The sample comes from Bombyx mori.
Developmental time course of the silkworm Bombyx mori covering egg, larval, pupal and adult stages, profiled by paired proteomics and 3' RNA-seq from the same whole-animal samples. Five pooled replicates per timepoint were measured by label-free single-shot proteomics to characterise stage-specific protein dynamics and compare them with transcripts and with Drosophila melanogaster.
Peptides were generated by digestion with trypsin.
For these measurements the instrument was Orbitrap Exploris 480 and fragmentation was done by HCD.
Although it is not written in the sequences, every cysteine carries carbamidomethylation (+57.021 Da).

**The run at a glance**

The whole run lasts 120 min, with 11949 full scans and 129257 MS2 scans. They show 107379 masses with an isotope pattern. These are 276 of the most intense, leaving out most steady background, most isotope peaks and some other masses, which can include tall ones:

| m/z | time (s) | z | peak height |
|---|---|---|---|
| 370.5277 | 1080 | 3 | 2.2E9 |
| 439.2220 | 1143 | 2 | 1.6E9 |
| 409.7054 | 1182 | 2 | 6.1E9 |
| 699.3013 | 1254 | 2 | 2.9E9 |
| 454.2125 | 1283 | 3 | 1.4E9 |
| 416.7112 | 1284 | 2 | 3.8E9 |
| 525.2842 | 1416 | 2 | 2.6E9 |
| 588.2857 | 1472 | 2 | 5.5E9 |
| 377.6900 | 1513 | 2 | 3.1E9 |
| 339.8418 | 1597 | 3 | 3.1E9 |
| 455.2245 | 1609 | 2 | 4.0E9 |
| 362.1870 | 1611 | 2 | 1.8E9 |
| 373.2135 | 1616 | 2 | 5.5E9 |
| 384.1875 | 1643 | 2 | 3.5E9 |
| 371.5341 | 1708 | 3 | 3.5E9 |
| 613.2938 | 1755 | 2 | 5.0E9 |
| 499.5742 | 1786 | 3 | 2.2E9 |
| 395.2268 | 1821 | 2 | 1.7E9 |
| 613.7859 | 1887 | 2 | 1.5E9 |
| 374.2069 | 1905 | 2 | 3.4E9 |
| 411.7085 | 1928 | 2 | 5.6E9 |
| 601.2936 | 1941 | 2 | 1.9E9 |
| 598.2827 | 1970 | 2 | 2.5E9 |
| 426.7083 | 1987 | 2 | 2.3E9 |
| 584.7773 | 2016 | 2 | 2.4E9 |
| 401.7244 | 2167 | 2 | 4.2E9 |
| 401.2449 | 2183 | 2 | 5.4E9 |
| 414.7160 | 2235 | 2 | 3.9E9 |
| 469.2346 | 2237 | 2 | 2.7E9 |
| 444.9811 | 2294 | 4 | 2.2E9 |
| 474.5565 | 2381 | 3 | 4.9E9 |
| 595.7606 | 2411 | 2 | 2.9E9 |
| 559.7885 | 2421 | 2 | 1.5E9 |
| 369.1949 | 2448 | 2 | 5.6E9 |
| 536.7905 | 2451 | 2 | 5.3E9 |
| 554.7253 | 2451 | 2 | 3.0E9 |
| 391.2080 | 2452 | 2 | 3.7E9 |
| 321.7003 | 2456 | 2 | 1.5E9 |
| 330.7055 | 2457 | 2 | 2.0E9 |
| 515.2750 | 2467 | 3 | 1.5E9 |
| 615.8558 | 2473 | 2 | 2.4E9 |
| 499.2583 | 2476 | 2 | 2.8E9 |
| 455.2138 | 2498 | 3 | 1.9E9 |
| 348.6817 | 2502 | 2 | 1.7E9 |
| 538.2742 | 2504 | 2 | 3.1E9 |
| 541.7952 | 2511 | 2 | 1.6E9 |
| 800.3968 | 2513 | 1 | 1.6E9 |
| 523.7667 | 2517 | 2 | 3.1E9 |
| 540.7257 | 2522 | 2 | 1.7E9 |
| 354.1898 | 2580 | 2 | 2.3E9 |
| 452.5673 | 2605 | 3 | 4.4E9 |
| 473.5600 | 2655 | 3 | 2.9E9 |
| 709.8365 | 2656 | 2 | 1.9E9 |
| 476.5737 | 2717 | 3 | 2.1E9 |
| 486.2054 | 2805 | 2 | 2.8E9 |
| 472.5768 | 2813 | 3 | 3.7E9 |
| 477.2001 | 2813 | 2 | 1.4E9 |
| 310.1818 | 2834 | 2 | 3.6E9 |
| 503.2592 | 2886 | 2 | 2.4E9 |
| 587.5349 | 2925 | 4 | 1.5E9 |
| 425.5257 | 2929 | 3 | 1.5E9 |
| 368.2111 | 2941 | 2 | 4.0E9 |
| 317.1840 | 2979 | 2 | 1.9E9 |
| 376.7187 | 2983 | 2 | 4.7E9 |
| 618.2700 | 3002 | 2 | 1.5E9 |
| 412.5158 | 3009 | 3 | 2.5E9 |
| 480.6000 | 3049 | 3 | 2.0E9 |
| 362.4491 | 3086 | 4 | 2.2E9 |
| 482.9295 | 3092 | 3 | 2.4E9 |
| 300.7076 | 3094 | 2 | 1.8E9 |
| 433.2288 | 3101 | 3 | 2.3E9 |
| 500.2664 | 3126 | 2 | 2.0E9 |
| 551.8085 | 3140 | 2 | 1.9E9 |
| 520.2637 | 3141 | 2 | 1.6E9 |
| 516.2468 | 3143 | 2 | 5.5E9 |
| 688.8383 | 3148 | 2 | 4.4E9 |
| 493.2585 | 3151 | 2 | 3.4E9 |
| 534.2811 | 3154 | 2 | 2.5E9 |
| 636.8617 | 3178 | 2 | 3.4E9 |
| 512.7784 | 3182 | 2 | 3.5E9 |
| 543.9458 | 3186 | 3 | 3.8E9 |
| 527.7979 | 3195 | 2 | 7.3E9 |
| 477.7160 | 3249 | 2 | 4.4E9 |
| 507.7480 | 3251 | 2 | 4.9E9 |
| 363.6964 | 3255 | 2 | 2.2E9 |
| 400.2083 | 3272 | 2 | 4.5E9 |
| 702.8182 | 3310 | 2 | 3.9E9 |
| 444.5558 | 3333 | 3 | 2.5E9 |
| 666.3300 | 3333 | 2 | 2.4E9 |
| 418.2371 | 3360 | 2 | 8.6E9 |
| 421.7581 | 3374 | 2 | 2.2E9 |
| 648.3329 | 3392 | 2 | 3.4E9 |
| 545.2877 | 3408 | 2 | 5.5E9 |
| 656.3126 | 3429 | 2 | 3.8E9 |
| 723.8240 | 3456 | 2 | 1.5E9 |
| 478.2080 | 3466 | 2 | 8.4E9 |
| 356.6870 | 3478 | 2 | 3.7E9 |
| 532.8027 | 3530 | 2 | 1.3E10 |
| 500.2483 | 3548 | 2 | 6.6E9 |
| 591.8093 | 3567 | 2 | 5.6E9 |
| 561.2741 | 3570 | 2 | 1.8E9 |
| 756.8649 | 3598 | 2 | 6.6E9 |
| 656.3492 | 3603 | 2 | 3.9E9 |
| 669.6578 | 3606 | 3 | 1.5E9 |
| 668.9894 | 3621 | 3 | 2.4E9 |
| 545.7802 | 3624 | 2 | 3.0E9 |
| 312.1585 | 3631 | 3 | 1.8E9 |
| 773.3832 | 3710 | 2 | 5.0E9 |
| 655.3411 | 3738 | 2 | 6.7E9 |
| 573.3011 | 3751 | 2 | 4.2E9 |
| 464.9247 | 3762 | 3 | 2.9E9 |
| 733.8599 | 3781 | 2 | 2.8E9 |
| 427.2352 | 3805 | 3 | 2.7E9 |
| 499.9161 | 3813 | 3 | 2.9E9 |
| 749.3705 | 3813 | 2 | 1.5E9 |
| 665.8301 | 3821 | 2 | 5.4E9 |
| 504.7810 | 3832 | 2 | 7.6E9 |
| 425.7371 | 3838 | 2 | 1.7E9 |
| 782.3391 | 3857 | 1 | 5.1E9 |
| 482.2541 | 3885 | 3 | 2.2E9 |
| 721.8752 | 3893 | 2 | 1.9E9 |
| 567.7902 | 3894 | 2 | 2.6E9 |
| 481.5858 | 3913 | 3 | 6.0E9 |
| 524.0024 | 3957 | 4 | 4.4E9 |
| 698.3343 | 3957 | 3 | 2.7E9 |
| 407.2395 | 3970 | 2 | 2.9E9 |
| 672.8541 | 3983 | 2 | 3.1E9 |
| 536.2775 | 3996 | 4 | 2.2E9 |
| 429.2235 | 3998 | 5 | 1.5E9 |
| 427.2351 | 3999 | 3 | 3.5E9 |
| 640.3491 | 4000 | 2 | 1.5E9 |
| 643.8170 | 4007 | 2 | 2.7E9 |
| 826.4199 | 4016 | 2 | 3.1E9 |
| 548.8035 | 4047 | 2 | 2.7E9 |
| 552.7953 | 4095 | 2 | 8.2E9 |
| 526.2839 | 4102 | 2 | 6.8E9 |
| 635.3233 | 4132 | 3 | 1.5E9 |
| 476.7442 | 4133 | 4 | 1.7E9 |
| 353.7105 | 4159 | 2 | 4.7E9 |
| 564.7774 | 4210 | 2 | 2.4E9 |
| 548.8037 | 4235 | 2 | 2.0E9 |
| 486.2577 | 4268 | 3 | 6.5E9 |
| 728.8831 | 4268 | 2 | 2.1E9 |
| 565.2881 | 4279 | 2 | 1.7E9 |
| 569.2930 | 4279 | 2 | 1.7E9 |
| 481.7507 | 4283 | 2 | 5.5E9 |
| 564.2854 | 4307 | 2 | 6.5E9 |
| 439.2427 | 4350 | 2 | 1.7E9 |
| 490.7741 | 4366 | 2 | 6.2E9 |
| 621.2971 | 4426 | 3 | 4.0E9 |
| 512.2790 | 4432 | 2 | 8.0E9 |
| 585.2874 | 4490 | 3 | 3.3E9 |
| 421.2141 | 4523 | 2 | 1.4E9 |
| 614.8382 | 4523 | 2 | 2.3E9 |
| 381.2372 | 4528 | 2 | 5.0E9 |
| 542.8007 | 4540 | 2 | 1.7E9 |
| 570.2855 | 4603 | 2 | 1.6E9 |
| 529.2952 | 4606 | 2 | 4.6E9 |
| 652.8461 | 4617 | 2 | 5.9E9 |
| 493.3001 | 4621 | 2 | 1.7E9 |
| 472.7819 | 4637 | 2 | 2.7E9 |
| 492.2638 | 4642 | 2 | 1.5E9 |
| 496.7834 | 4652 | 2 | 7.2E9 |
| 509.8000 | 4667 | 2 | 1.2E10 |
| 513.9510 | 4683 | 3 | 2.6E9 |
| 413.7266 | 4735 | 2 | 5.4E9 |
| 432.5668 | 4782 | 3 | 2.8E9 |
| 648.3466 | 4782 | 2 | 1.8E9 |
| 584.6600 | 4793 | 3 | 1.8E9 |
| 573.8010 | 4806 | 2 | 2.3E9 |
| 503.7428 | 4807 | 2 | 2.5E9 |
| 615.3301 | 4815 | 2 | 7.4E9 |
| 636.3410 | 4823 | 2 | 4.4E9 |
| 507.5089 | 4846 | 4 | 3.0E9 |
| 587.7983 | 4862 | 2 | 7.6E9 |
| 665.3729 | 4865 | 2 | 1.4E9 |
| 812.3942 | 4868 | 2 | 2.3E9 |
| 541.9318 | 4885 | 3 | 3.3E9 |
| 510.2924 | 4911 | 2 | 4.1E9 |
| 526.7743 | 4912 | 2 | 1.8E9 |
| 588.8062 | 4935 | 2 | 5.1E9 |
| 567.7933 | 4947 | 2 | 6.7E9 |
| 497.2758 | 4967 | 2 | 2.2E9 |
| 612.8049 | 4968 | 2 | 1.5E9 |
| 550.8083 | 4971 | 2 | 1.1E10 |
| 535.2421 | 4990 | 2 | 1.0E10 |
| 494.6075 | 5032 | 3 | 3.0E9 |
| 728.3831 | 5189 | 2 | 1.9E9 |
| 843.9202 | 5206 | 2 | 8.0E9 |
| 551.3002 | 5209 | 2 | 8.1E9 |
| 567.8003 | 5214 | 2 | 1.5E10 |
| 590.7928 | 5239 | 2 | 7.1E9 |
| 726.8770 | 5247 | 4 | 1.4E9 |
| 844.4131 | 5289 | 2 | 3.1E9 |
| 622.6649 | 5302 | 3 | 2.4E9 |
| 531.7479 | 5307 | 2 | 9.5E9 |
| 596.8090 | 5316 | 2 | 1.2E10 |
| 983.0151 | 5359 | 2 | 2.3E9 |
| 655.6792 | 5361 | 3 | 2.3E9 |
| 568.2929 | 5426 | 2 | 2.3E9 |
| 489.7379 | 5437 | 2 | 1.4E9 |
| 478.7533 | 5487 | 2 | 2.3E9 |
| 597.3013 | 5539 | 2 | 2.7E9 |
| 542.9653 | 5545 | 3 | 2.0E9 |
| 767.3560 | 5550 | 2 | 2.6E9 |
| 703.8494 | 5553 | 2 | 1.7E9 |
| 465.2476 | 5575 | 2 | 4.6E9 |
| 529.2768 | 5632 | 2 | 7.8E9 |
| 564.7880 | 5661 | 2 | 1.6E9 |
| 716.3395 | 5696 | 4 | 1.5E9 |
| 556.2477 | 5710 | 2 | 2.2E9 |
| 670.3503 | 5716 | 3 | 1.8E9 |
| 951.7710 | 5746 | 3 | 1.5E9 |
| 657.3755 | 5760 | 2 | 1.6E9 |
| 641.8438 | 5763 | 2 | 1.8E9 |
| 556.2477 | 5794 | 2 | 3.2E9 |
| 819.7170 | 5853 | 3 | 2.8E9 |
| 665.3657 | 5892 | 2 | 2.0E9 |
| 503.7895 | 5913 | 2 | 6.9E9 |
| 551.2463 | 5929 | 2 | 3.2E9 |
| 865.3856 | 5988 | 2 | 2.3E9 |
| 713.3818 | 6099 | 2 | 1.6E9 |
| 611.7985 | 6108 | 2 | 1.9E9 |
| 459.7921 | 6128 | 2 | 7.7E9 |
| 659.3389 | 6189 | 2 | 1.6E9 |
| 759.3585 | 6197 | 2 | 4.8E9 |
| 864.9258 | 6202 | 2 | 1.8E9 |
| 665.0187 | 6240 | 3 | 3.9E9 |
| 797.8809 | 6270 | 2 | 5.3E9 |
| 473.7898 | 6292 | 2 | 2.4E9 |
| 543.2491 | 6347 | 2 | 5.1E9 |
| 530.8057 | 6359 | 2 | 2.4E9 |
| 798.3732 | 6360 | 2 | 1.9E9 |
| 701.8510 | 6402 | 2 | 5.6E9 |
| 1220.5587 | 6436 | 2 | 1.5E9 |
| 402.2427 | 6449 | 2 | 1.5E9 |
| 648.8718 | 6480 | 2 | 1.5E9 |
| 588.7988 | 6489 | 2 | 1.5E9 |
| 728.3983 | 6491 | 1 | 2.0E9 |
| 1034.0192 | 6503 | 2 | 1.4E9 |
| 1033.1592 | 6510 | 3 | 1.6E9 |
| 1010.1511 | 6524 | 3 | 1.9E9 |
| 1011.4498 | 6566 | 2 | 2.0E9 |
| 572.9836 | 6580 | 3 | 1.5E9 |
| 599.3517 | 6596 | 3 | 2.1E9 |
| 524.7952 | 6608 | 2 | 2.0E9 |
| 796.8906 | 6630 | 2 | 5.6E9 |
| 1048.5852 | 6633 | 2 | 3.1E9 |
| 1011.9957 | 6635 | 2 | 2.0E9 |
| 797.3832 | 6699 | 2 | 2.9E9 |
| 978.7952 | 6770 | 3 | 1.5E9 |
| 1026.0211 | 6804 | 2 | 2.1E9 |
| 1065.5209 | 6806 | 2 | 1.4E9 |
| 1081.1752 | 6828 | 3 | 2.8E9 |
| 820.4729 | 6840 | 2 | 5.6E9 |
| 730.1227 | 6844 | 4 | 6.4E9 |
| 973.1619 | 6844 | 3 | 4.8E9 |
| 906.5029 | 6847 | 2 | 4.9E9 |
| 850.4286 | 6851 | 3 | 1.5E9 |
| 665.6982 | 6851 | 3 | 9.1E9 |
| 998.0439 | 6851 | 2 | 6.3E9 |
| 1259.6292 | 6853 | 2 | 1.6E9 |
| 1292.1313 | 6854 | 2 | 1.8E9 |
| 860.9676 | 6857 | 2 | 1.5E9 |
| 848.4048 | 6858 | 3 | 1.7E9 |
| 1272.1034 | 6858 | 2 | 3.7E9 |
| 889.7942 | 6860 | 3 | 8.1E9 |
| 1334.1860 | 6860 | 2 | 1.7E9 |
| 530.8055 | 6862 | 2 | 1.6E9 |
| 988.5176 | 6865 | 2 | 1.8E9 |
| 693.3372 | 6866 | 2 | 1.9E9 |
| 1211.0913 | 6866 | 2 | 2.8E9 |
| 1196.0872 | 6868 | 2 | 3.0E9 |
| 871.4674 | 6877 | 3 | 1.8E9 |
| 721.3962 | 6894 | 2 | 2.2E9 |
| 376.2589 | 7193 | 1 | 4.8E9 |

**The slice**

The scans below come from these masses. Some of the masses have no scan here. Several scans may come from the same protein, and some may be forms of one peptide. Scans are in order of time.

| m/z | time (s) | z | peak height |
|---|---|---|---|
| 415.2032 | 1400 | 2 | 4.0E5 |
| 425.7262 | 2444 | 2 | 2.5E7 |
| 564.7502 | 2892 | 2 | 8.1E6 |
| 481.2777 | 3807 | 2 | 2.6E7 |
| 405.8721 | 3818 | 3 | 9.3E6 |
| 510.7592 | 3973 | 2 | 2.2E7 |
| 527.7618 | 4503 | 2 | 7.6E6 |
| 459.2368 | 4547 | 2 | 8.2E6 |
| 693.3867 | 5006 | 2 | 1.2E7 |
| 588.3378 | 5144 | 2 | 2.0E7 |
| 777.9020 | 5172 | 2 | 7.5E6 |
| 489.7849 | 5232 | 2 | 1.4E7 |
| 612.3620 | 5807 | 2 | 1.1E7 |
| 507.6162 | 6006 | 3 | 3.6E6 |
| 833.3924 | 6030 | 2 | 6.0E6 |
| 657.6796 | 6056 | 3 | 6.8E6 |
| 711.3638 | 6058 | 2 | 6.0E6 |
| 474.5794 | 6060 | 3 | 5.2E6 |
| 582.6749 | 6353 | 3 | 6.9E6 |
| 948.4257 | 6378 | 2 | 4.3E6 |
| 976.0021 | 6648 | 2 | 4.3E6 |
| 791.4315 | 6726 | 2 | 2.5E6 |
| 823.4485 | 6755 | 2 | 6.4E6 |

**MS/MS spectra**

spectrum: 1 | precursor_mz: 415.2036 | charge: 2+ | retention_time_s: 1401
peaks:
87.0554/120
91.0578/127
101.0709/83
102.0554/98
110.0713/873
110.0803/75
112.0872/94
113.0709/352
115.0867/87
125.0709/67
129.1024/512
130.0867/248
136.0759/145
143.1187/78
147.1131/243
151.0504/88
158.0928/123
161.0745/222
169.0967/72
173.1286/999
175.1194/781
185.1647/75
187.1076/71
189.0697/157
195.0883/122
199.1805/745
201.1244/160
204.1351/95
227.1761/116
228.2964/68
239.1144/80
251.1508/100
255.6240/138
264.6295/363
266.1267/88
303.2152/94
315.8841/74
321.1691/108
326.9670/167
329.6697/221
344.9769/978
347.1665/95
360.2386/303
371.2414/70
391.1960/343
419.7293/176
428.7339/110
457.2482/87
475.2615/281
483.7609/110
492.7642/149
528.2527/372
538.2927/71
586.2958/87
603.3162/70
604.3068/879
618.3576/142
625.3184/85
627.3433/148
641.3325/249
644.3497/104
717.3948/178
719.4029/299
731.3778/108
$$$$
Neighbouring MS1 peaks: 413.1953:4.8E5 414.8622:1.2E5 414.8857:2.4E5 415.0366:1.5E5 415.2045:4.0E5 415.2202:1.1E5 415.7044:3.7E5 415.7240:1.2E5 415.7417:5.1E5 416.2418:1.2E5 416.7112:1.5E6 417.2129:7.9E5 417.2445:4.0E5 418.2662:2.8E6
Explained peaks: y1 175.1194; y3 391.1960; y4 528.2527; y4++ 264.6295; y5 641.3325; y5++ 321.1691; b2 189.0697; y1-NH3 158.0928; y4-H2O++ 255.6240; a2 161.0745; immonium H 110.0713; immonium R-NH3 112.0872
Possible sequences:
1. GMLHTDR, 0.45

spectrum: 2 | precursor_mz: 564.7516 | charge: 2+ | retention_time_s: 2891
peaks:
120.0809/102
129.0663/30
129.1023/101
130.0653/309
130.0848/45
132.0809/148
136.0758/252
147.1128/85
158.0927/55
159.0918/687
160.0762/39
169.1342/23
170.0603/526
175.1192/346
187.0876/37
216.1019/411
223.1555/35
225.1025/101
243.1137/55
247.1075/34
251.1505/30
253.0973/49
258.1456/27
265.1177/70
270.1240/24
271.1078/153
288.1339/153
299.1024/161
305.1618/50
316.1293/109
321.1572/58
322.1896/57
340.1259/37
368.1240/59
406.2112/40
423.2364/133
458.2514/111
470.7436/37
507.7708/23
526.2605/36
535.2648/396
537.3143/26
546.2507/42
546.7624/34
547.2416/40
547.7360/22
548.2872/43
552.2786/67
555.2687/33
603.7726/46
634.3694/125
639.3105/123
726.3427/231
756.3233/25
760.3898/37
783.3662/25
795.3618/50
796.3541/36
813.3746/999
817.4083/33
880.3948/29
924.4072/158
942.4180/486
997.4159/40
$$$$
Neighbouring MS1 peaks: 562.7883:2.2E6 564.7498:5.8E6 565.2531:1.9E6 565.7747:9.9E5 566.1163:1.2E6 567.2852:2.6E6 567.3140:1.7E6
Explained peaks: y1 175.1192; y2 322.1896; y3 423.2364; y4 552.2786; y5 639.3105; y6 726.3427; y7 813.3746; y8 942.4180; b2 316.1293; y1-NH3 158.0927; y2-NH3 305.1618; y3-NH3 406.2112; y7-H2O 795.3618; y7-NH3 796.3541; y8-H2O 924.4072; a2 288.1339; immonium F 120.0809; immonium W 159.0918
Possible sequences:
1. WESSSETFR, 0.99

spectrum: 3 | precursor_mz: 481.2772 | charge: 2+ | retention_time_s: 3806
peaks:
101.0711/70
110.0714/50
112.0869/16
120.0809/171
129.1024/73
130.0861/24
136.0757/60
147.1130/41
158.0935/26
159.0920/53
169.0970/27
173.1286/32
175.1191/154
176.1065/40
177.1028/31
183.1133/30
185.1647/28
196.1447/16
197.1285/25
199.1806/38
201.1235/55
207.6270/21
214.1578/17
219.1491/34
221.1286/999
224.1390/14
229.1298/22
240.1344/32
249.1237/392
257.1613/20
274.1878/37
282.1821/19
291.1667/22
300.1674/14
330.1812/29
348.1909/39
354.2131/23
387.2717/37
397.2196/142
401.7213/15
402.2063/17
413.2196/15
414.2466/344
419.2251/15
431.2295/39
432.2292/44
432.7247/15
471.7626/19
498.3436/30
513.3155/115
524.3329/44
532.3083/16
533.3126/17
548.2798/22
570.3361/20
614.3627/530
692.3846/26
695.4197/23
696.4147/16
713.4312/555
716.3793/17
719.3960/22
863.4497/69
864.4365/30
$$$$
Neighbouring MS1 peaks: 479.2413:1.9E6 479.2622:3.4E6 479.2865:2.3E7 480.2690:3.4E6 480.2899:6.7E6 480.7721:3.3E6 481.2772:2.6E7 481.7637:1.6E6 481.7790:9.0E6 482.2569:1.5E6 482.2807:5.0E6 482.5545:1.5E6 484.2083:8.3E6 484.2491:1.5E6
Explained peaks: y1 175.1191; y4 414.2466; y4++ 207.6270; y5 513.3155; y5++ 257.1613; y6 614.3627; y7 713.4312; b2 249.1237; b3 348.1909; y1-NH3 158.0935; y2-NH3 229.1298; y3-NH3 300.1674; y4-NH3 397.2196; y7-H2O 695.4197; b3-H2O 330.1812; b4-H2O 431.2295; a2 221.1286; int. PA 169.0970; int. VT-CO 173.1286; int. VT-H2O 183.1133; int. VP 197.1285; int. VT 201.1235; int. PAA 240.1344; immonium R-NH3 112.0869; immonium F 120.0809
Possible sequences:
1. TFVTVPAAR, 0.99

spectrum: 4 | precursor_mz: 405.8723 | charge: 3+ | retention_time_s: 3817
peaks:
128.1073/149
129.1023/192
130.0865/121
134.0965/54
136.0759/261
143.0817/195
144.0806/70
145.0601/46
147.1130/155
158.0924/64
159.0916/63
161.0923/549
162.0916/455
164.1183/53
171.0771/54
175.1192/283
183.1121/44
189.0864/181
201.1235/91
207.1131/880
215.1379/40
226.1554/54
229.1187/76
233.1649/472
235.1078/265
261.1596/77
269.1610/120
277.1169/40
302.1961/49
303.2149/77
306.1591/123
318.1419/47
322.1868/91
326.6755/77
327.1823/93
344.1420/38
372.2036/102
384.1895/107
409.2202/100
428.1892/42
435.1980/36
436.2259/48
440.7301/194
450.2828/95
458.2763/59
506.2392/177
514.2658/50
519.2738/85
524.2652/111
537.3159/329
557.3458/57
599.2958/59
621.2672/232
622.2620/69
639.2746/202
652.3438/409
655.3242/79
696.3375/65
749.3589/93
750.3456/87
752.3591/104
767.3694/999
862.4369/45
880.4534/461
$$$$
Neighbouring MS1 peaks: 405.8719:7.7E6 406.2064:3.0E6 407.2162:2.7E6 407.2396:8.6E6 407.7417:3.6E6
Explained peaks: y1 147.1130; y2 303.2149; y3 450.2828; y4 537.3159; y4++ 269.1610; y5 652.3438; y5++ 326.6755; y6 767.3694; y6++ 384.1895; y7 880.4534; y7++ 440.7301; y8++ 514.2658; b2 189.0864; y1-H2O 129.1023; y1-NH3 130.0865; y6-H2O 749.3589; y6-NH3 750.3456; y7-H2O 862.4369; b2-H2O 171.0771; b3-H2O 318.1419; a2 161.0923; int. LD-CO 201.1235; int. SF-CO 207.1131; int. LD 229.1187; int. FL-CO 233.1649; int. SF 235.1078; int. FL 261.1596; int. DSFR 506.2392
Possible sequences:
1. TSFLDDSFRK, 0.99

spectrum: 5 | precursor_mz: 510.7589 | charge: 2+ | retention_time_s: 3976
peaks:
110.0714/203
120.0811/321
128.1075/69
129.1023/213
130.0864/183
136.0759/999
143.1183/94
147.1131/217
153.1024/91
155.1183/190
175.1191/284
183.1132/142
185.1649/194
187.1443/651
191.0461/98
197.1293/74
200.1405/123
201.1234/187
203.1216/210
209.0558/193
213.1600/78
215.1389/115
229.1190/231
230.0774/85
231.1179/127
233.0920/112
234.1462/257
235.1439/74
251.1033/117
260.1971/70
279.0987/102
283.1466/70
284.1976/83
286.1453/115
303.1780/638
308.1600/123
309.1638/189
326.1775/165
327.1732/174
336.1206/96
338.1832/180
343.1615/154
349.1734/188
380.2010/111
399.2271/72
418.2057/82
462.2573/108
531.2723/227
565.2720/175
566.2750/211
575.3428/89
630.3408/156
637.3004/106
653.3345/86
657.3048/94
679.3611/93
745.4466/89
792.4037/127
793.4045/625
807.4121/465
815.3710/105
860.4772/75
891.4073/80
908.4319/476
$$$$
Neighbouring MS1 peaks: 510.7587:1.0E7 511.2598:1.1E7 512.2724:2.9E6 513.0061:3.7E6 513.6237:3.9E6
Explained peaks: y1 175.1191; y2 303.1780; y3 418.2057; y4 565.2720; y6 792.4037; b2 229.1190; b3 343.1615; a2 201.1234; immonium F 120.0811
Possible sequences:
1. IDNLFDQR, 0.99

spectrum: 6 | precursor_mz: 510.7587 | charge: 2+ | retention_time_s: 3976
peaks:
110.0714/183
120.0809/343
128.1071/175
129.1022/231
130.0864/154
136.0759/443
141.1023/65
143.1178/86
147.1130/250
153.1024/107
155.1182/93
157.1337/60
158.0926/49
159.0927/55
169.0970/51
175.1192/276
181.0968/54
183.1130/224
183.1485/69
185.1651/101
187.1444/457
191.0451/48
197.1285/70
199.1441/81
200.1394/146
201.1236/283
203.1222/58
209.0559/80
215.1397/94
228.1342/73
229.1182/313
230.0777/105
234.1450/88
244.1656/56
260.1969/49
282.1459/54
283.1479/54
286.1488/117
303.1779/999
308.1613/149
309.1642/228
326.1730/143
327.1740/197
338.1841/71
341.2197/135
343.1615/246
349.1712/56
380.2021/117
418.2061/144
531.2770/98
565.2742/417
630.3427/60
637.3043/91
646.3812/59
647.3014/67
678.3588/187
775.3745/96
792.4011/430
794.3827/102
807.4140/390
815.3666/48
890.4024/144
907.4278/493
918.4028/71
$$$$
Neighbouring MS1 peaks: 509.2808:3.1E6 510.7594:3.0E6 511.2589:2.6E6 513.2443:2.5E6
The same precursor as scan 5 and at about the same time. Shared peaks include that scan's b2, b3, y1, y2, y3, y4 and y6.
Explained peaks: y1 175.1192; y2 303.1779; y3 418.2061; y4 565.2742; y5 678.3588; y6 792.4011; y7 907.4278; b2 229.1182; b3 343.1615; y1-NH3 158.0926; y2-NH3 286.1488; y6-NH3 775.3745; y7-NH3 890.4024; a2 201.1236; int. NL-CO 200.1394; int. NL 228.1342; int. DN 230.0777; immonium F 120.0809
Possible sequences:
1. IDNLFDQR, 0.99

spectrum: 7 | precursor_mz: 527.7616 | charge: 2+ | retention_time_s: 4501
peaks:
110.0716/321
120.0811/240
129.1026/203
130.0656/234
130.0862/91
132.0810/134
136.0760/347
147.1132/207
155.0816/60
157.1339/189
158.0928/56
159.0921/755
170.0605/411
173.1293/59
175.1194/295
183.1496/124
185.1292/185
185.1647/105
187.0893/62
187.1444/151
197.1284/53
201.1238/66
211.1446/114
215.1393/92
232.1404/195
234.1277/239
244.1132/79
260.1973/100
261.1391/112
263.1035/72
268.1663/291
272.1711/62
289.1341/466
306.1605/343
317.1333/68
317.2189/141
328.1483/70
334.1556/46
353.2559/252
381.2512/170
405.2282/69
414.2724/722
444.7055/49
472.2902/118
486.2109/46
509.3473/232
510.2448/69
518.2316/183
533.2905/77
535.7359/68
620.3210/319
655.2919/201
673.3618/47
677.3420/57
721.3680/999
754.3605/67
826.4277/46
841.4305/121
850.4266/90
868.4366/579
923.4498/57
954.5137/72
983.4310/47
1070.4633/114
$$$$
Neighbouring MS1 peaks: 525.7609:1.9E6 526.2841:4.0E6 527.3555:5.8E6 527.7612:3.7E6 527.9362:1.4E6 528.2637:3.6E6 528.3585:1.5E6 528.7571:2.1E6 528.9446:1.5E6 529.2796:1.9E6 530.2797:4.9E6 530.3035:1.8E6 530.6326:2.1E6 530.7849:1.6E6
Explained peaks: y1 175.1194; y2 306.1605; y3 405.2282; y4 533.2905; y5 620.3210; y6 721.3680; y7 868.4366; b2 334.1556; y1-NH3 158.0928; y2-NH3 289.1341; y7-H2O 850.4266; immonium F 120.0811; immonium W 159.0921
Possible sequences:
1. WFTSQVMR, 0.99

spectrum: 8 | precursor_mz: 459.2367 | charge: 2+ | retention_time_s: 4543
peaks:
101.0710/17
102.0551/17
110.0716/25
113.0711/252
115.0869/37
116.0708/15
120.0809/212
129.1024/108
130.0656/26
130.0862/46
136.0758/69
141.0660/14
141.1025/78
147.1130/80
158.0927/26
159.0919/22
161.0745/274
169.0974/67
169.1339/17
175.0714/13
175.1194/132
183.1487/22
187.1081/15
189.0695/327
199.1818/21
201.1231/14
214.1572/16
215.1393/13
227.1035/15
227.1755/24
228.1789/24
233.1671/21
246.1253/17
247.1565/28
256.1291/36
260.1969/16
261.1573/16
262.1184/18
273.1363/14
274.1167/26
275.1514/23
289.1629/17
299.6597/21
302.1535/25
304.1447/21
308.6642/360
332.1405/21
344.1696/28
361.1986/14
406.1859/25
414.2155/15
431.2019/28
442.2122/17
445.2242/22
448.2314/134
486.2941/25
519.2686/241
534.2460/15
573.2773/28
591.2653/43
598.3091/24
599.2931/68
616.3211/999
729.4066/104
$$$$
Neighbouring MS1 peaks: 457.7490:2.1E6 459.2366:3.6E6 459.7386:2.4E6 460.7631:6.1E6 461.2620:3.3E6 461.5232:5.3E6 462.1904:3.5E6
Explained peaks: y1 175.1194; y2 361.1986; y3 448.2314; y4 519.2686; y5 616.3211; y5++ 308.6642; y6 729.4066; b2 189.0695; b3 302.1535; y1-NH3 158.0927; y2-NH3 344.1696; y3-NH3 431.2019; y5-H2O 598.3091; y5-NH3 599.2931; y5-H2O++ 299.6597; a2 161.0745; int. PA-CO 141.1025; int. PA 169.0974; int. SW-CO 246.1253; int. PAS 256.1291; int. SW 274.1167; int. PASW 442.2122; immonium W 159.0919
Possible sequences:
1. GMLPASWR, 0.99

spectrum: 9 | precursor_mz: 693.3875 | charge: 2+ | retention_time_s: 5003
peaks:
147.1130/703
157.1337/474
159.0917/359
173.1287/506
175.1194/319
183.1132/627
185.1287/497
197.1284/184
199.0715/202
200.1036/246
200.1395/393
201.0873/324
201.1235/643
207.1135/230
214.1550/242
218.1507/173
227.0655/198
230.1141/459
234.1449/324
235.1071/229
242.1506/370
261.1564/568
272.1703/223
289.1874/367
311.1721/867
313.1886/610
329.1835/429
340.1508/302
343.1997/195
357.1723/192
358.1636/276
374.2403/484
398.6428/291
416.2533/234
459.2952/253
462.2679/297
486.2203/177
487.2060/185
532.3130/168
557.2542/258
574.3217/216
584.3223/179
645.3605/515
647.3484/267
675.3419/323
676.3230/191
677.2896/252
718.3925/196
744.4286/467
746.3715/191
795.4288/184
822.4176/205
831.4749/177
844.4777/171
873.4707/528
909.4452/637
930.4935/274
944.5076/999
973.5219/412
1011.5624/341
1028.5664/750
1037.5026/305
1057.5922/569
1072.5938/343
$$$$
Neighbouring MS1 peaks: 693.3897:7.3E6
Explained peaks: y1 147.1130; y2 218.1507; y3 289.1874; y5 459.2952; y6 574.3217; y7 645.3605; y8 744.4286; y9 873.4707; y10 944.5076; y11 1057.5922; b2 201.1235; b3 329.1835; y2-H2O 200.1395; y12-H2O++ 584.3223; b2-H2O 183.1132; b3-H2O 311.1721; b8-NH3 795.4288; a2 173.1287; int. AVA 242.1506; int. QLA 313.1886; int. TQL 343.1997
Possible sequences:
1. VTQLAEVADAVAAK, 0.99
Probable co-eluting peptide: FSIQSFGTENVR (2+, m/z 692.85): y1 175.1194; b2 235.1071; y6 675.3419; y7 822.4176; y8 909.4452; y9 1037.5026

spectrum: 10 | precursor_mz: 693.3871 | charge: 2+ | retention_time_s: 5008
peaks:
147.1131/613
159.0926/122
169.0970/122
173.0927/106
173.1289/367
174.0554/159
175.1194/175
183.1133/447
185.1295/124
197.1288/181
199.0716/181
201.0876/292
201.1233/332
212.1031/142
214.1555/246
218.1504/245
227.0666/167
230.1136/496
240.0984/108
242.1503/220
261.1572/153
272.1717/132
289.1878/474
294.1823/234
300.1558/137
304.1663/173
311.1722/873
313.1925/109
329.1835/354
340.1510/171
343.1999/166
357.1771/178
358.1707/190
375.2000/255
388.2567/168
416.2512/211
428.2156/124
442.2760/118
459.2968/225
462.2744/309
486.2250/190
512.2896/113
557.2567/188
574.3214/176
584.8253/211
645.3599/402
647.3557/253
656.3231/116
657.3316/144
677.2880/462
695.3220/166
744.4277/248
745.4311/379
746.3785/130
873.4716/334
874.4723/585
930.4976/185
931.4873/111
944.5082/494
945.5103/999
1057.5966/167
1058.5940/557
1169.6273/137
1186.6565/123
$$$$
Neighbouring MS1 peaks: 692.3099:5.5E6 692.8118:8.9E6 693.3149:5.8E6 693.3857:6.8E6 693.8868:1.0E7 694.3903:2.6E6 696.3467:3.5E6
Same precursor as scan 9 and at about the same time. Recurring here: that scan's y3, y5, y6, y7, y8, y9, y10 and y11.
Explained peaks: y1 147.1131; y2 218.1504; y3 289.1878; y4 388.2567; y5 459.2968; y6 574.3214; y7 645.3599; y8 744.4277; y9 873.4716; y10 944.5082; y11 1057.5966; b2 201.1233; b3 329.1835; b2-H2O 183.1133; b3-H2O 311.1722; a2 173.1289; int. AVA 242.1503; int. AEV 300.1558; int. TQL 343.1999; int. VADA 357.1771
Possible sequences:
1. VTQLAEVADAVAAK, 0.99

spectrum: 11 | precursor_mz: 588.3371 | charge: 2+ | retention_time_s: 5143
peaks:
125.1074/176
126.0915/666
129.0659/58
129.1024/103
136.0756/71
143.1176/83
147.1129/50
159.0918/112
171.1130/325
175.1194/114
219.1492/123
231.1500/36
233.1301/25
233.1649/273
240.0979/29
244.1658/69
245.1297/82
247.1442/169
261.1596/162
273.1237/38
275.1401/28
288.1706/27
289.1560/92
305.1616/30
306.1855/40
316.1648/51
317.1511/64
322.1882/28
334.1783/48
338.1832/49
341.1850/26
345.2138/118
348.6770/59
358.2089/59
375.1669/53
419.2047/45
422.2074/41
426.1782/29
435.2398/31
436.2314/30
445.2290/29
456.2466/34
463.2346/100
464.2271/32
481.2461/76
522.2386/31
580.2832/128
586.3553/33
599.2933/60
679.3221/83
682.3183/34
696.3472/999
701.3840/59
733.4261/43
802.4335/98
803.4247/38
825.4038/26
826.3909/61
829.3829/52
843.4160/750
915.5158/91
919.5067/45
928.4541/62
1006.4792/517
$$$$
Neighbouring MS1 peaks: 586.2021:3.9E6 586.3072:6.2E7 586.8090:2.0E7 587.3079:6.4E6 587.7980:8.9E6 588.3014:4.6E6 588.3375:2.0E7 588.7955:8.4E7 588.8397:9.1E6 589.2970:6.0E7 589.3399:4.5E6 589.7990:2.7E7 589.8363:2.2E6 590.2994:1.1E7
Explained peaks: y1 147.1129; y2 244.1658; y3 358.2089; y6 701.3840; y7 802.4335; y8 915.5158; b2 261.1596; y1-H2O 129.1024; y3-NH3 341.1850; a2 233.1649
Possible sequences:
1. LFLTTEINPK, 0.90
Probable co-eluting peptide: EQWFLQPTK (2+, m/z 588.80): y3 345.2138; y5 586.3553; y6 733.4261; y7 919.5067

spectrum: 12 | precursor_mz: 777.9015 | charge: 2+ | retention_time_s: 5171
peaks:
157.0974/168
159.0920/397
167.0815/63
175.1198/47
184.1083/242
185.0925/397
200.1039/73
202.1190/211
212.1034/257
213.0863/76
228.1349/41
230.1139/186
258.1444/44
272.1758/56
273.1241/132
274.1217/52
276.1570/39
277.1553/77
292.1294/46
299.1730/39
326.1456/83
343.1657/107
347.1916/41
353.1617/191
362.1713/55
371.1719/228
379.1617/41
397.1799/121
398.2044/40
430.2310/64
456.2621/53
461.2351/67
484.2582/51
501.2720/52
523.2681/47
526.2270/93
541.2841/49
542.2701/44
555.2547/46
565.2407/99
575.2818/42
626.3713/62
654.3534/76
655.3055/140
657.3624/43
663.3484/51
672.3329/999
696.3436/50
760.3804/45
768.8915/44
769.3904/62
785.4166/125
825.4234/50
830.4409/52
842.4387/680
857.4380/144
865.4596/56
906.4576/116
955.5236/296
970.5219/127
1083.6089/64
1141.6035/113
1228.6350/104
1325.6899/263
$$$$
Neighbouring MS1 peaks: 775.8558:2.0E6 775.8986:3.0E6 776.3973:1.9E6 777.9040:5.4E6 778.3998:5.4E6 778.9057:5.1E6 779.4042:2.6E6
Explained peaks: y2 276.1570; y3 347.1916; y4 461.2351; y5 575.2818; y6 672.3329; y7 785.4166; y8 842.4387; y9 955.5236; y10 1141.6035; y11 1228.6350; y12 1325.6899; y12++ 663.3484; b2 230.1139; y2-H2O 258.1444; y6-NH3 655.3055; b2-H2O 212.1034; b2-NH3 213.0863; b6-NH3 696.3436; b8-H2O 865.4596; a2 202.1190; a3 299.1730; p-H2O++ 768.8915; p-NH3++ 769.3904; int. PS-CO 157.0974; int. PS-H2O 167.0815; int. PS 185.0925; int. SW 274.1217; int. PNN 326.1456; int. PSW-H2O 353.1617; int. PSW 371.1719; int. PSWL 484.2582; int. PNNAE 526.2270; immonium W 159.0920
Possible sequences:
1. QTPSWLGLPNNAEK, 0.99

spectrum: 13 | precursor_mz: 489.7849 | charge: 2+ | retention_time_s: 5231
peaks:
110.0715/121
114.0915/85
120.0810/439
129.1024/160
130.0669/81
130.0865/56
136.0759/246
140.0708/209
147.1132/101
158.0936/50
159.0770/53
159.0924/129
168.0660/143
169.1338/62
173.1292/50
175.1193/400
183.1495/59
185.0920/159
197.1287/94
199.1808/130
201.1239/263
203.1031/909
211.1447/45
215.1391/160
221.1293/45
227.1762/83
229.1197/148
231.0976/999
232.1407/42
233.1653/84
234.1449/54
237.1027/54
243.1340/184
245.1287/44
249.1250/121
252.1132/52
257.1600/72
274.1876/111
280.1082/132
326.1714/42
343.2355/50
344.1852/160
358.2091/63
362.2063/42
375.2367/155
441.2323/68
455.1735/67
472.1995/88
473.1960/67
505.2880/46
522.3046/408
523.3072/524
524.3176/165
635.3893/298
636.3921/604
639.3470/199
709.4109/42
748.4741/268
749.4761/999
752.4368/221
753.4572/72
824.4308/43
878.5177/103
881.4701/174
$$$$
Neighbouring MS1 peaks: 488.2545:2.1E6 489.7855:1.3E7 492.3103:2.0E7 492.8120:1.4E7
Explained peaks: y1 175.1193; y2 274.1876; y3 375.2367; y4 522.3046; y5 635.3893; y6 748.4741; b2 231.0976; b3 344.1852; y1-NH3 158.0936; y2-NH3 257.1600; y3-NH3 358.2091; b3-H2O 326.1714; a2 203.1031; int. LFT 362.2063; immonium F 120.0810
Possible sequences:
1. TELLFTVR, 0.99

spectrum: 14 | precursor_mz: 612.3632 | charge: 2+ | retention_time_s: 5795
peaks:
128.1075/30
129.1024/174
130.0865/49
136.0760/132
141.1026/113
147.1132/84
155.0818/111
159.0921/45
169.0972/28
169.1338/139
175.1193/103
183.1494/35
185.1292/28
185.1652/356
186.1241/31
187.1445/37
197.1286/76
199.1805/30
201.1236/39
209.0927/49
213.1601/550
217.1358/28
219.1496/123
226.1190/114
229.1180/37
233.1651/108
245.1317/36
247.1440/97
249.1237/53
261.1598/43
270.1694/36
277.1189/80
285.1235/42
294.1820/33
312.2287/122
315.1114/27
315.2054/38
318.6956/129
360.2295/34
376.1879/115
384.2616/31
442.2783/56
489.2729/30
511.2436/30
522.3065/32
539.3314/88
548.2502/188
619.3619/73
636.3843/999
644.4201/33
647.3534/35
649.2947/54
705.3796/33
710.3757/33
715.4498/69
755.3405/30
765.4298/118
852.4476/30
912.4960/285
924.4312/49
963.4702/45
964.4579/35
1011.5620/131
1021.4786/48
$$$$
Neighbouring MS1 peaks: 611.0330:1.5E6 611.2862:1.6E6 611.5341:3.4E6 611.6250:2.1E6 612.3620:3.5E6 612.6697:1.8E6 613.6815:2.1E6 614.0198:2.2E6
Explained peaks: y1 175.1193; y4 442.2783; y5 539.3314; y5++ 270.1694; y6 636.3843; y6++ 318.6956; y7 765.4298; y8 912.4960; y9 1011.5620; b2 213.1601; b3 312.2287; y5-NH3 522.3065; y6-NH3 619.3619; a2 185.1652; int. PG 155.0818; int. VF-CO 219.1496; int. VF 247.1440; int. FE-CO 249.1237; int. FE 277.1189; int. LVF 360.2295; int. VFE 376.1879; int. LVFE 489.2729
Possible sequences:
1. VLVFEPPPGIR, 0.99

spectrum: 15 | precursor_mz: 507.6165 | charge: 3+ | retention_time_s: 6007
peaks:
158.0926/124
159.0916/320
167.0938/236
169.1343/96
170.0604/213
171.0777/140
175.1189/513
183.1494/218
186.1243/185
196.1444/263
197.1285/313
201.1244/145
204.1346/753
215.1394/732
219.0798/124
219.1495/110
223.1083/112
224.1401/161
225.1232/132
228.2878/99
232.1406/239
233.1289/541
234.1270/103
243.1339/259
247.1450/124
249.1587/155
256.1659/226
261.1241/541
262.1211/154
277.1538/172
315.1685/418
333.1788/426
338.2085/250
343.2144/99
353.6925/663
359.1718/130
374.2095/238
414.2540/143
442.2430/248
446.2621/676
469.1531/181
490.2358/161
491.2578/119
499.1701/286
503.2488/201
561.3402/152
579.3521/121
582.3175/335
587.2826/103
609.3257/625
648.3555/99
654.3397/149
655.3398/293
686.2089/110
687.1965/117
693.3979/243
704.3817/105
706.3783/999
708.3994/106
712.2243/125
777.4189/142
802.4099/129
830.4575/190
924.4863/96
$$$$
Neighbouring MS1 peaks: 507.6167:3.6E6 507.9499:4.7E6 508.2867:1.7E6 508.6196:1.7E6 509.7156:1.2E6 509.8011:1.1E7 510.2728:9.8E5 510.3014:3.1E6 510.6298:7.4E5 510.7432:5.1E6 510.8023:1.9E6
Explained peaks: y1 175.1189; y5 693.3979; y6 830.4575; y9++ 582.3175; y1-NH3 158.0926
Possible sequences:
1. FPIGYLHYELLR, 0.90

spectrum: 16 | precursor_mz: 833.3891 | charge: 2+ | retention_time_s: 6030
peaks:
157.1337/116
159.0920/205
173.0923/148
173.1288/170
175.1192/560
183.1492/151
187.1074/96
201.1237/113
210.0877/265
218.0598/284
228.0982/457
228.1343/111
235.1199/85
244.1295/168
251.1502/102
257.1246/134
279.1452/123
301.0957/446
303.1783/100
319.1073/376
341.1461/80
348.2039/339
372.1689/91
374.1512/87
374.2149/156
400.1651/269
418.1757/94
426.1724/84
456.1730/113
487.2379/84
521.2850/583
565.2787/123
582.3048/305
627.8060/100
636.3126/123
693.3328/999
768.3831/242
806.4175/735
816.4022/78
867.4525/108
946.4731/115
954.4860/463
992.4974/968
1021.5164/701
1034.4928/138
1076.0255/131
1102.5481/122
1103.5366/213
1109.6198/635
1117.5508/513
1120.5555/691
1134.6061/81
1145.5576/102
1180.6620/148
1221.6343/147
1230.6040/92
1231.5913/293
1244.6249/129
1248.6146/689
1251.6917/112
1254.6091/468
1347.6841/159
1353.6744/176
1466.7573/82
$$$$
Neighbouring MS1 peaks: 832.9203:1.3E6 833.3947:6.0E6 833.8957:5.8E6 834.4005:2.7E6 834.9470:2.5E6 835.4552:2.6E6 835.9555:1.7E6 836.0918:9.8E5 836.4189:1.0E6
Explained peaks: y1 175.1192; y2 303.1783; y3 374.2149; y4 521.2850; y5 636.3126; y6 693.3328; y7 806.4175; y8 992.4974; y9 1120.5555; y10 1248.6146; y11 1347.6841; b2 218.0598; b3 319.1073; b4 418.1757; y9-H2O 1102.5481; y9-NH3 1103.5366; y10-H2O 1230.6040; y10-NH3 1231.5913; b3-H2O 301.0957; b4-H2O 400.1651; int. TV-CO 173.1288; int. TV 201.1237; int. VQ 228.1343; int. QQ 257.1246; immonium W 159.0920
Possible sequences:
1. GCTVQQWIGDFAQR, 0.90
Probable co-eluting peptide: TAAAESLPYLLECAR (2+, m/z 832.92): b2 173.0923; b3 244.1295; y8 1021.5164; y9 1134.6061; y10 1221.6343

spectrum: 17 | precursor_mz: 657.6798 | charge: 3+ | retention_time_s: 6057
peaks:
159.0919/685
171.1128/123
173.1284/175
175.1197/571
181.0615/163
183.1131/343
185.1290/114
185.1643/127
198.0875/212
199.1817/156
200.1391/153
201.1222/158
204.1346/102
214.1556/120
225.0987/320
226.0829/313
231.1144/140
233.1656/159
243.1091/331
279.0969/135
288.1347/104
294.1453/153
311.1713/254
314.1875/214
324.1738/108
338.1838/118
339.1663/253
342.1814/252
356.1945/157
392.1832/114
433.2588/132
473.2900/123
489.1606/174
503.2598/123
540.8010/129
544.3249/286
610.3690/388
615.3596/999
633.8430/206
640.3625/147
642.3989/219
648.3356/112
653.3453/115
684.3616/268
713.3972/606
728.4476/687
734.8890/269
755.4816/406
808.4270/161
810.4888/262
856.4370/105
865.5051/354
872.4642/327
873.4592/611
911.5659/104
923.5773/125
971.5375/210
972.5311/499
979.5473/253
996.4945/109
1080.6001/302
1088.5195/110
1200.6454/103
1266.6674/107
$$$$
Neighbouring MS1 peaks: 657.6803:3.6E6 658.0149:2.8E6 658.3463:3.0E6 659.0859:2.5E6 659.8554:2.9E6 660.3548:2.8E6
Explained peaks: y1 175.1197; y4 473.2900; y5 544.3249; y6 615.3596; y7 728.4476; y8 865.5051; y8++ 433.2588; y9 979.5473; y10 1080.6001; y10++ 540.8010; y11 1266.6674; y11++ 633.8430; y12++ 684.3616; y13++ 734.8890; y14++ 808.4270; b2 243.1091; b3 356.1945; b4 503.2598; y15-NH3++ 856.4370; b2-H2O 225.0987; b2-NH3 226.0829; b3-H2O 338.1838; b3-NH3 339.1663; b9-H2O 1088.5195; int. LA 185.1290; int. TW 288.1347; immonium W 159.0919
Possible sequences:
1. QNLFTTWTNHLAAANIR, 0.99

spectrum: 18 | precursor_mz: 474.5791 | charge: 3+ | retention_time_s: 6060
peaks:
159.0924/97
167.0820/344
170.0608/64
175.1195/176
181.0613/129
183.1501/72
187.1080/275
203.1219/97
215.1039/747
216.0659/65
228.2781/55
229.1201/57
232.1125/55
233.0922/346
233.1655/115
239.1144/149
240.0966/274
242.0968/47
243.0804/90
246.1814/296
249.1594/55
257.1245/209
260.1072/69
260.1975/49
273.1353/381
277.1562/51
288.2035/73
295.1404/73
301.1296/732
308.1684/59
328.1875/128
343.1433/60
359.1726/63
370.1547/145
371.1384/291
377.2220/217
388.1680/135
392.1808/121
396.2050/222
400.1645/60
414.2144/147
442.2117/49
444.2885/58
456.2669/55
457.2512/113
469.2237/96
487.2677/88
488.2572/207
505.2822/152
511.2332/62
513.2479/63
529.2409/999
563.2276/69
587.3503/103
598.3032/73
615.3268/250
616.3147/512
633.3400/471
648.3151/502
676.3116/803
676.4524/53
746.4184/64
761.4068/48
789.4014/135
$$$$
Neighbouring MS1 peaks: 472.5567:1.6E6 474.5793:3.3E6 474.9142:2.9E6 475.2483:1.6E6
Explained peaks: y2 246.1814; y3 377.2220; y4 505.2822; y5 633.3400; y6 746.4184; b2 301.1296; b3 414.2144; b4 529.2409; b5 676.3116; b6 789.4014; y4-H2O 487.2677; y4-NH3 488.2572; y5-NH3 616.3147; b3-H2O 396.2050; b4-H2O 511.2332; a2 273.1353; a5 648.3151; int. LD 229.1201; int. QM-CO 232.1125; int. YL-CO 249.1594; int. QQ 257.1245; int. QM 260.1072; int. YL 277.1562; int. QMV 359.1726; int. QQM 388.1680; int. YLD 392.1808
Possible sequences:
1. HYLDFIQQMVK, 0.99

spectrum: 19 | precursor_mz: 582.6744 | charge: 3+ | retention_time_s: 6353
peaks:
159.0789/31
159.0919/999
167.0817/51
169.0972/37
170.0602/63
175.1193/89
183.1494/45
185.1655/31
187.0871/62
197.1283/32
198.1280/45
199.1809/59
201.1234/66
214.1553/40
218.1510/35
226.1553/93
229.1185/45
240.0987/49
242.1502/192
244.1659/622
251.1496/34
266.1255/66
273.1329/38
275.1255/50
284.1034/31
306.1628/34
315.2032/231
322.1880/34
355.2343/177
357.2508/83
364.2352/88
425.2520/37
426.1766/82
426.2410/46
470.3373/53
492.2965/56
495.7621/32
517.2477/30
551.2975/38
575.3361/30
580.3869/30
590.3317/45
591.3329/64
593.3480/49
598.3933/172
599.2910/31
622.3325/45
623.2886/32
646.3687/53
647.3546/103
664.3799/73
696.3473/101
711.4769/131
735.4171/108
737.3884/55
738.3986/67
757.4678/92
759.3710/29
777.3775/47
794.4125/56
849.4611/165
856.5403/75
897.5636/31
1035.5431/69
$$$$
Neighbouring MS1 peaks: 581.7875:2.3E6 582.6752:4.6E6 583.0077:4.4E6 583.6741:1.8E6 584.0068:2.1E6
Explained peaks: y2 244.1659; y3 357.2508; y4 470.3373; y5 598.3933; y6 711.4769; y7 897.5636; b3 364.2352; b4 492.2965; b5 593.3480; b6 664.3799; b7 735.4171; b8 849.4611; b9 1035.5431; y2-H2O 226.1553; b5-H2O 575.3361; b6-H2O 646.3687; b6-NH3 647.3546; a2 199.1809; int. LQ-CO 214.1553; int. LQ 242.1502; int. LH 251.1496; int. HQ 266.1255; int. LQL 355.2343; immonium W 159.0919
Possible sequences:
1. ILHQTAANWLQLLPK, 0.99

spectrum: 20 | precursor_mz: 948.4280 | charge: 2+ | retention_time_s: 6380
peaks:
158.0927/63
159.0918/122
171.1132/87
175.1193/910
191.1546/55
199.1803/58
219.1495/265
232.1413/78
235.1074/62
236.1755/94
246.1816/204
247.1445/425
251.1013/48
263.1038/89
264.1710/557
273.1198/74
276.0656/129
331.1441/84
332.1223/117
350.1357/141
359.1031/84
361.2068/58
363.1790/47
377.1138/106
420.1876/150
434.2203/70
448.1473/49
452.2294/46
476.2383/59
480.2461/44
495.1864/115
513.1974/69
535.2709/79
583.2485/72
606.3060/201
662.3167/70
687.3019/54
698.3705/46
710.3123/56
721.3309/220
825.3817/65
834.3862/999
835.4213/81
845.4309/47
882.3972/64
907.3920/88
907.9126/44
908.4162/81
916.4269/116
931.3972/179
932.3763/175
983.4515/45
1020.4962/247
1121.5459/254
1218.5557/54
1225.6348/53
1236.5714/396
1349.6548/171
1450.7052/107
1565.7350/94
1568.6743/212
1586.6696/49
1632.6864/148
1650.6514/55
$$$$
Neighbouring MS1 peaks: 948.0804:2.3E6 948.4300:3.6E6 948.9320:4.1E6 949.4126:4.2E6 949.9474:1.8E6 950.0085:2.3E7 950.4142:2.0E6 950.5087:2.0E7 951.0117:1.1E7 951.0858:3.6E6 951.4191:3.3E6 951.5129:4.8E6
Explained peaks: y1 175.1193; y2 232.1413; y3 363.1790; y4 434.2203; y5 535.2709; y6 606.3060; y7 721.3309; y9 1020.4962; y10 1121.5459; y11 1236.5714; y12 1349.6548; y13 1450.7052; y14 1565.7350; b2 171.1132; b3 331.1441; y1-NH3 158.0927; y11-H2O 1218.5557; int. CDT-H2O 359.1031; int. CDT 377.1138; int. ACDT 448.1473; immonium W 159.0918
Possible sequences:
1. VACDTLDTWIDATAMGR, 0.90

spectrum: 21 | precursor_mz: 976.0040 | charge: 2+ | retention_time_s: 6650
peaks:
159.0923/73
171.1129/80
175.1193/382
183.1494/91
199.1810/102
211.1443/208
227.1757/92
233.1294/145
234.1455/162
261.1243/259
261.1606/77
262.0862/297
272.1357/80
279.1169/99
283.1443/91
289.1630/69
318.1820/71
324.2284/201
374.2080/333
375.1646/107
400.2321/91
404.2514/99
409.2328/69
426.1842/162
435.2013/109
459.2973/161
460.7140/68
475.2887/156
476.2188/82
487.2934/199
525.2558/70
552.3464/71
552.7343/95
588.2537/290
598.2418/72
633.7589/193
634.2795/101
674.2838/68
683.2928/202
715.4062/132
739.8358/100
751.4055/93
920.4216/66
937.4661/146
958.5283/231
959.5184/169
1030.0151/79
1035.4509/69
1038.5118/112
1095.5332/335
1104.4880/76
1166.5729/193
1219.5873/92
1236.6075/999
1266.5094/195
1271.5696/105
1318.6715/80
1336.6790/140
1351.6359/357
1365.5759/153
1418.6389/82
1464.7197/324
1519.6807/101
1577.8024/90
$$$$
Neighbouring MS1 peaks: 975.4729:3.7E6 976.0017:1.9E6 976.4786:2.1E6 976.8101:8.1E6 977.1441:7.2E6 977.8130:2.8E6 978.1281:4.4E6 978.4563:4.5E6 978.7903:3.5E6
Explained peaks: y1 175.1193; y11 1236.6075; y12 1351.6359; y13 1464.7197; y14 1577.8024; b2 261.1243; b3 374.2080; b4 487.2934; b6 715.4062; y11-NH3 1219.5873; a2 233.1294; a4 459.2973; int. PLI 324.2284
Possible sequences:
1. YPLIIDPSGQATEFIMR, 0.90
Probable co-eluting peptide: NM(+15.99)ITGTSQADCAVLIVAAGTGEFEAGISK (3+, m/z 976.47): y2 234.1455; b2 262.0862; y4 404.2514; y5 475.2887; b4 476.2188; y7 751.4055; b9 920.4216; y9 937.4661; b10 1035.4509; y10 1038.5118; y11 1095.5332; y12 1166.5729; b12 1266.5094; y14 1336.6790; b13 1365.5759

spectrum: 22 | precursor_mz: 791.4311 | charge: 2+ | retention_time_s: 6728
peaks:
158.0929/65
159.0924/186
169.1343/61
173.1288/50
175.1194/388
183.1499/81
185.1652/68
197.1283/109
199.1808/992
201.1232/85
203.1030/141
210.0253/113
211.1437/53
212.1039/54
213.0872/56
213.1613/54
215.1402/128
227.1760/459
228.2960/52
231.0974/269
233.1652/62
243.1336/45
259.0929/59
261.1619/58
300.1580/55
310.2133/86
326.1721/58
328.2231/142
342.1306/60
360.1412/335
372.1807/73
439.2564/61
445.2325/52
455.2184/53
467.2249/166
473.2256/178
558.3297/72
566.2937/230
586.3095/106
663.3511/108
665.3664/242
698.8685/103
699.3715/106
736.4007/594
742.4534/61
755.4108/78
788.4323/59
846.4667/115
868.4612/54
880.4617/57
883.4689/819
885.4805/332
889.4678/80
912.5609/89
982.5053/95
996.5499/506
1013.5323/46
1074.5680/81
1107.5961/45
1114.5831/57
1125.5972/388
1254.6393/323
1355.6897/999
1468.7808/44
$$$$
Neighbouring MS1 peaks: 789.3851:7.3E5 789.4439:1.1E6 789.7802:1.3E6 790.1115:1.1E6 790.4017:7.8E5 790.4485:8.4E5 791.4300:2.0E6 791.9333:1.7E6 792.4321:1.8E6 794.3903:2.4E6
Explained peaks: y1 175.1194; y3 467.2249; y4 566.2937; y5 665.3664; y6 736.4007; y7 883.4689; y8 996.5499; y9 1125.5972; y10 1254.6393; y11 1355.6897; y12 1468.7808; b2 227.1760; b3 328.2231; b5 586.3095; b7 846.4667; y1-NH3 158.0929; y9-H2O 1107.5961; b3-H2O 310.2133; b4-H2O 439.2564; a2 199.1808; int. IT-H2O 197.1283; int. TE-CO 203.1030; int. TE-H2O 213.0872; int. IT 215.1402; int. TE 231.0974; int. LF-CO 233.1652; int. EL 243.1336; int. EE 259.0929; int. LF 261.1619; int. TEE-H2O 342.1306; int. TEE 360.1412; int. ITEE 473.2256
Possible sequences:
1. IITEELFAVVYER, 0.99

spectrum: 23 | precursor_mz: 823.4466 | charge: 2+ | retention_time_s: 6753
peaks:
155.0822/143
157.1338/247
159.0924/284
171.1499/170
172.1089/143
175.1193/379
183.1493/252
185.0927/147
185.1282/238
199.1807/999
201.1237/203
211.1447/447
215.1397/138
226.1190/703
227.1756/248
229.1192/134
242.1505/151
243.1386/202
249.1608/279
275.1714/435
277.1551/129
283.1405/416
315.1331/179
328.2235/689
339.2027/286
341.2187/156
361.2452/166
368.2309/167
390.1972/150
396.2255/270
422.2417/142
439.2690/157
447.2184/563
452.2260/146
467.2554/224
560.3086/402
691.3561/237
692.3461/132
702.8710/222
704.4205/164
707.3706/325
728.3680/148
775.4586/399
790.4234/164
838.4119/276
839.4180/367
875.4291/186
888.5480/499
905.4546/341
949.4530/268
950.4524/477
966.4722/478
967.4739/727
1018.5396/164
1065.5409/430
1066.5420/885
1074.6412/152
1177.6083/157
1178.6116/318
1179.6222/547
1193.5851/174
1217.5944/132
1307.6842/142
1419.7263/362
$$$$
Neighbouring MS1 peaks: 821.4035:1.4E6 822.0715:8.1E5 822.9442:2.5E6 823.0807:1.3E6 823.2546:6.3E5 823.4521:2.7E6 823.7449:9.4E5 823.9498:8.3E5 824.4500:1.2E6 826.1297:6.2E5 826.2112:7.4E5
Explained peaks: y3 361.2452; y6 704.4205; y7 775.4586; y8 888.5480; y10 1074.6412; y13 1419.7263; b2 227.1756; a2 199.1807
Possible sequences:
1. ILDDDSVIATLETLK, 0.90
Probable co-eluting peptide: LAGPQLVQMFIGDGAK (2+, m/z 822.94): b2 185.1282; b3 242.1505; y3 275.1714; b4 339.2027; y4 390.1972; y5 447.2184; y6 560.3086; y7 707.3706; y8 838.4119; y9 966.4722; y10 1065.5409

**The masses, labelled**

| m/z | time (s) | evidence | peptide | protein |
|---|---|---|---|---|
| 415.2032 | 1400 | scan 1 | GMLHTDR (only a guess) | Dynein heavy chain, cytoplasmic (A0A8R2M4E9), if the peptide is right |
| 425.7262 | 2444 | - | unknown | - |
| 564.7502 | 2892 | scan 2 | WESSSETFR | Dynein heavy chain, cytoplasmic (A0A8R2M4E9) |
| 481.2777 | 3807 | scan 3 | TFVTVPAAR | Dynein heavy chain, cytoplasmic (A0A8R2M4E9) |
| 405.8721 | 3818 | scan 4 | TSFLDDSFRK | Dynein heavy chain, cytoplasmic (A0A8R2M4E9) |
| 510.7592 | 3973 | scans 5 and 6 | IDNLFDQR | Dynein heavy chain, cytoplasmic (A0A8R2M4E9) |
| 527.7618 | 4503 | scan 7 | WFTSQVMR | Dynein heavy chain, cytoplasmic (A0A8R2M4E9) |
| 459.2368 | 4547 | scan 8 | GMLPASWR | Dynein heavy chain, cytoplasmic (A0A8R2M4E9) |
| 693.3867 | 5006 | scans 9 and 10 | VTQLAEVADAVAAK | Dynein heavy chain, cytoplasmic (A0A8R2M4E9) |
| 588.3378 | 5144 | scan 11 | LFLTTEINPK | Dynein heavy chain, cytoplasmic (A0A8R2M4E9) |
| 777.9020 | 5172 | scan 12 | QTPSWLGLPNNAEK | Dynein heavy chain, cytoplasmic (A0A8R2M4E9) |
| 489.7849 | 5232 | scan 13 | TELLFTVR | Dynein heavy chain, cytoplasmic (A0A8R2M4E9) |
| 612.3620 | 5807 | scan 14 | VLVFEPPPGIR | Dynein heavy chain, cytoplasmic (A0A8R2M4E9) |
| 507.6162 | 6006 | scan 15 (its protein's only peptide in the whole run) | FPIGYLHYELLR | Sema domain-containing protein (A0A8R2LUR6) (rests on one peptide) |
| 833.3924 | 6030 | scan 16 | GCTVQQWIGDFAQR | Dynein heavy chain, cytoplasmic (A0A8R2M4E9) |
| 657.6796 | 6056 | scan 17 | QNLFTTWTNHLAAANIR | Dynein heavy chain, cytoplasmic (A0A8R2M4E9) |
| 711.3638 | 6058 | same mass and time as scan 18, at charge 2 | HYLDFIQQMVK | Dynein heavy chain, cytoplasmic (A0A8R2M4E9) |
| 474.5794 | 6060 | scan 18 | HYLDFIQQMVK | Dynein heavy chain, cytoplasmic (A0A8R2M4E9) |
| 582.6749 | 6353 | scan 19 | ILHQTAANWLQLLPK | Dynein heavy chain, cytoplasmic (A0A8R2M4E9) |
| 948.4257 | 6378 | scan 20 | VACDTLDTWIDATAMGR | Dynein heavy chain, cytoplasmic (A0A8R2M4E9) |
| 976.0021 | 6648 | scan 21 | YPLIIDPSGQATEFIMR | Dynein heavy chain, cytoplasmic (A0A8R2M4E9) |
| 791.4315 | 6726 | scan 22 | IITEELFAVVYER | Dynein heavy chain, cytoplasmic (A0A8R2M4E9) |
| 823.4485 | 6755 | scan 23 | ILDDDSVIATLETLK | Dynein heavy chain, cytoplasmic (A0A8R2M4E9) |

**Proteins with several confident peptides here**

- Scans 2, 3, 4, 5, 6, 7, 8, 9, 10, 11, 12, 13, 14, 16, 17, 18, 19, 20, 21, 22 and 23: 19 peptides of Dynein heavy chain, cytoplasmic (A0A8R2M4E9). These scans cover residues 3070-3077, 3192-3202, 3507-3515, 3544-3560, 3604-3620, 3630-3639, 3778-3792, 3875-3887, 4142-4151, 4162-4172, 4178-4186, 4232-4248, 4274-4281, 4338-4351, 4403-4417, 4482-4489, 4496-4523 and 4640-4647 of its 4673 residues. Scan 1 may belong here too.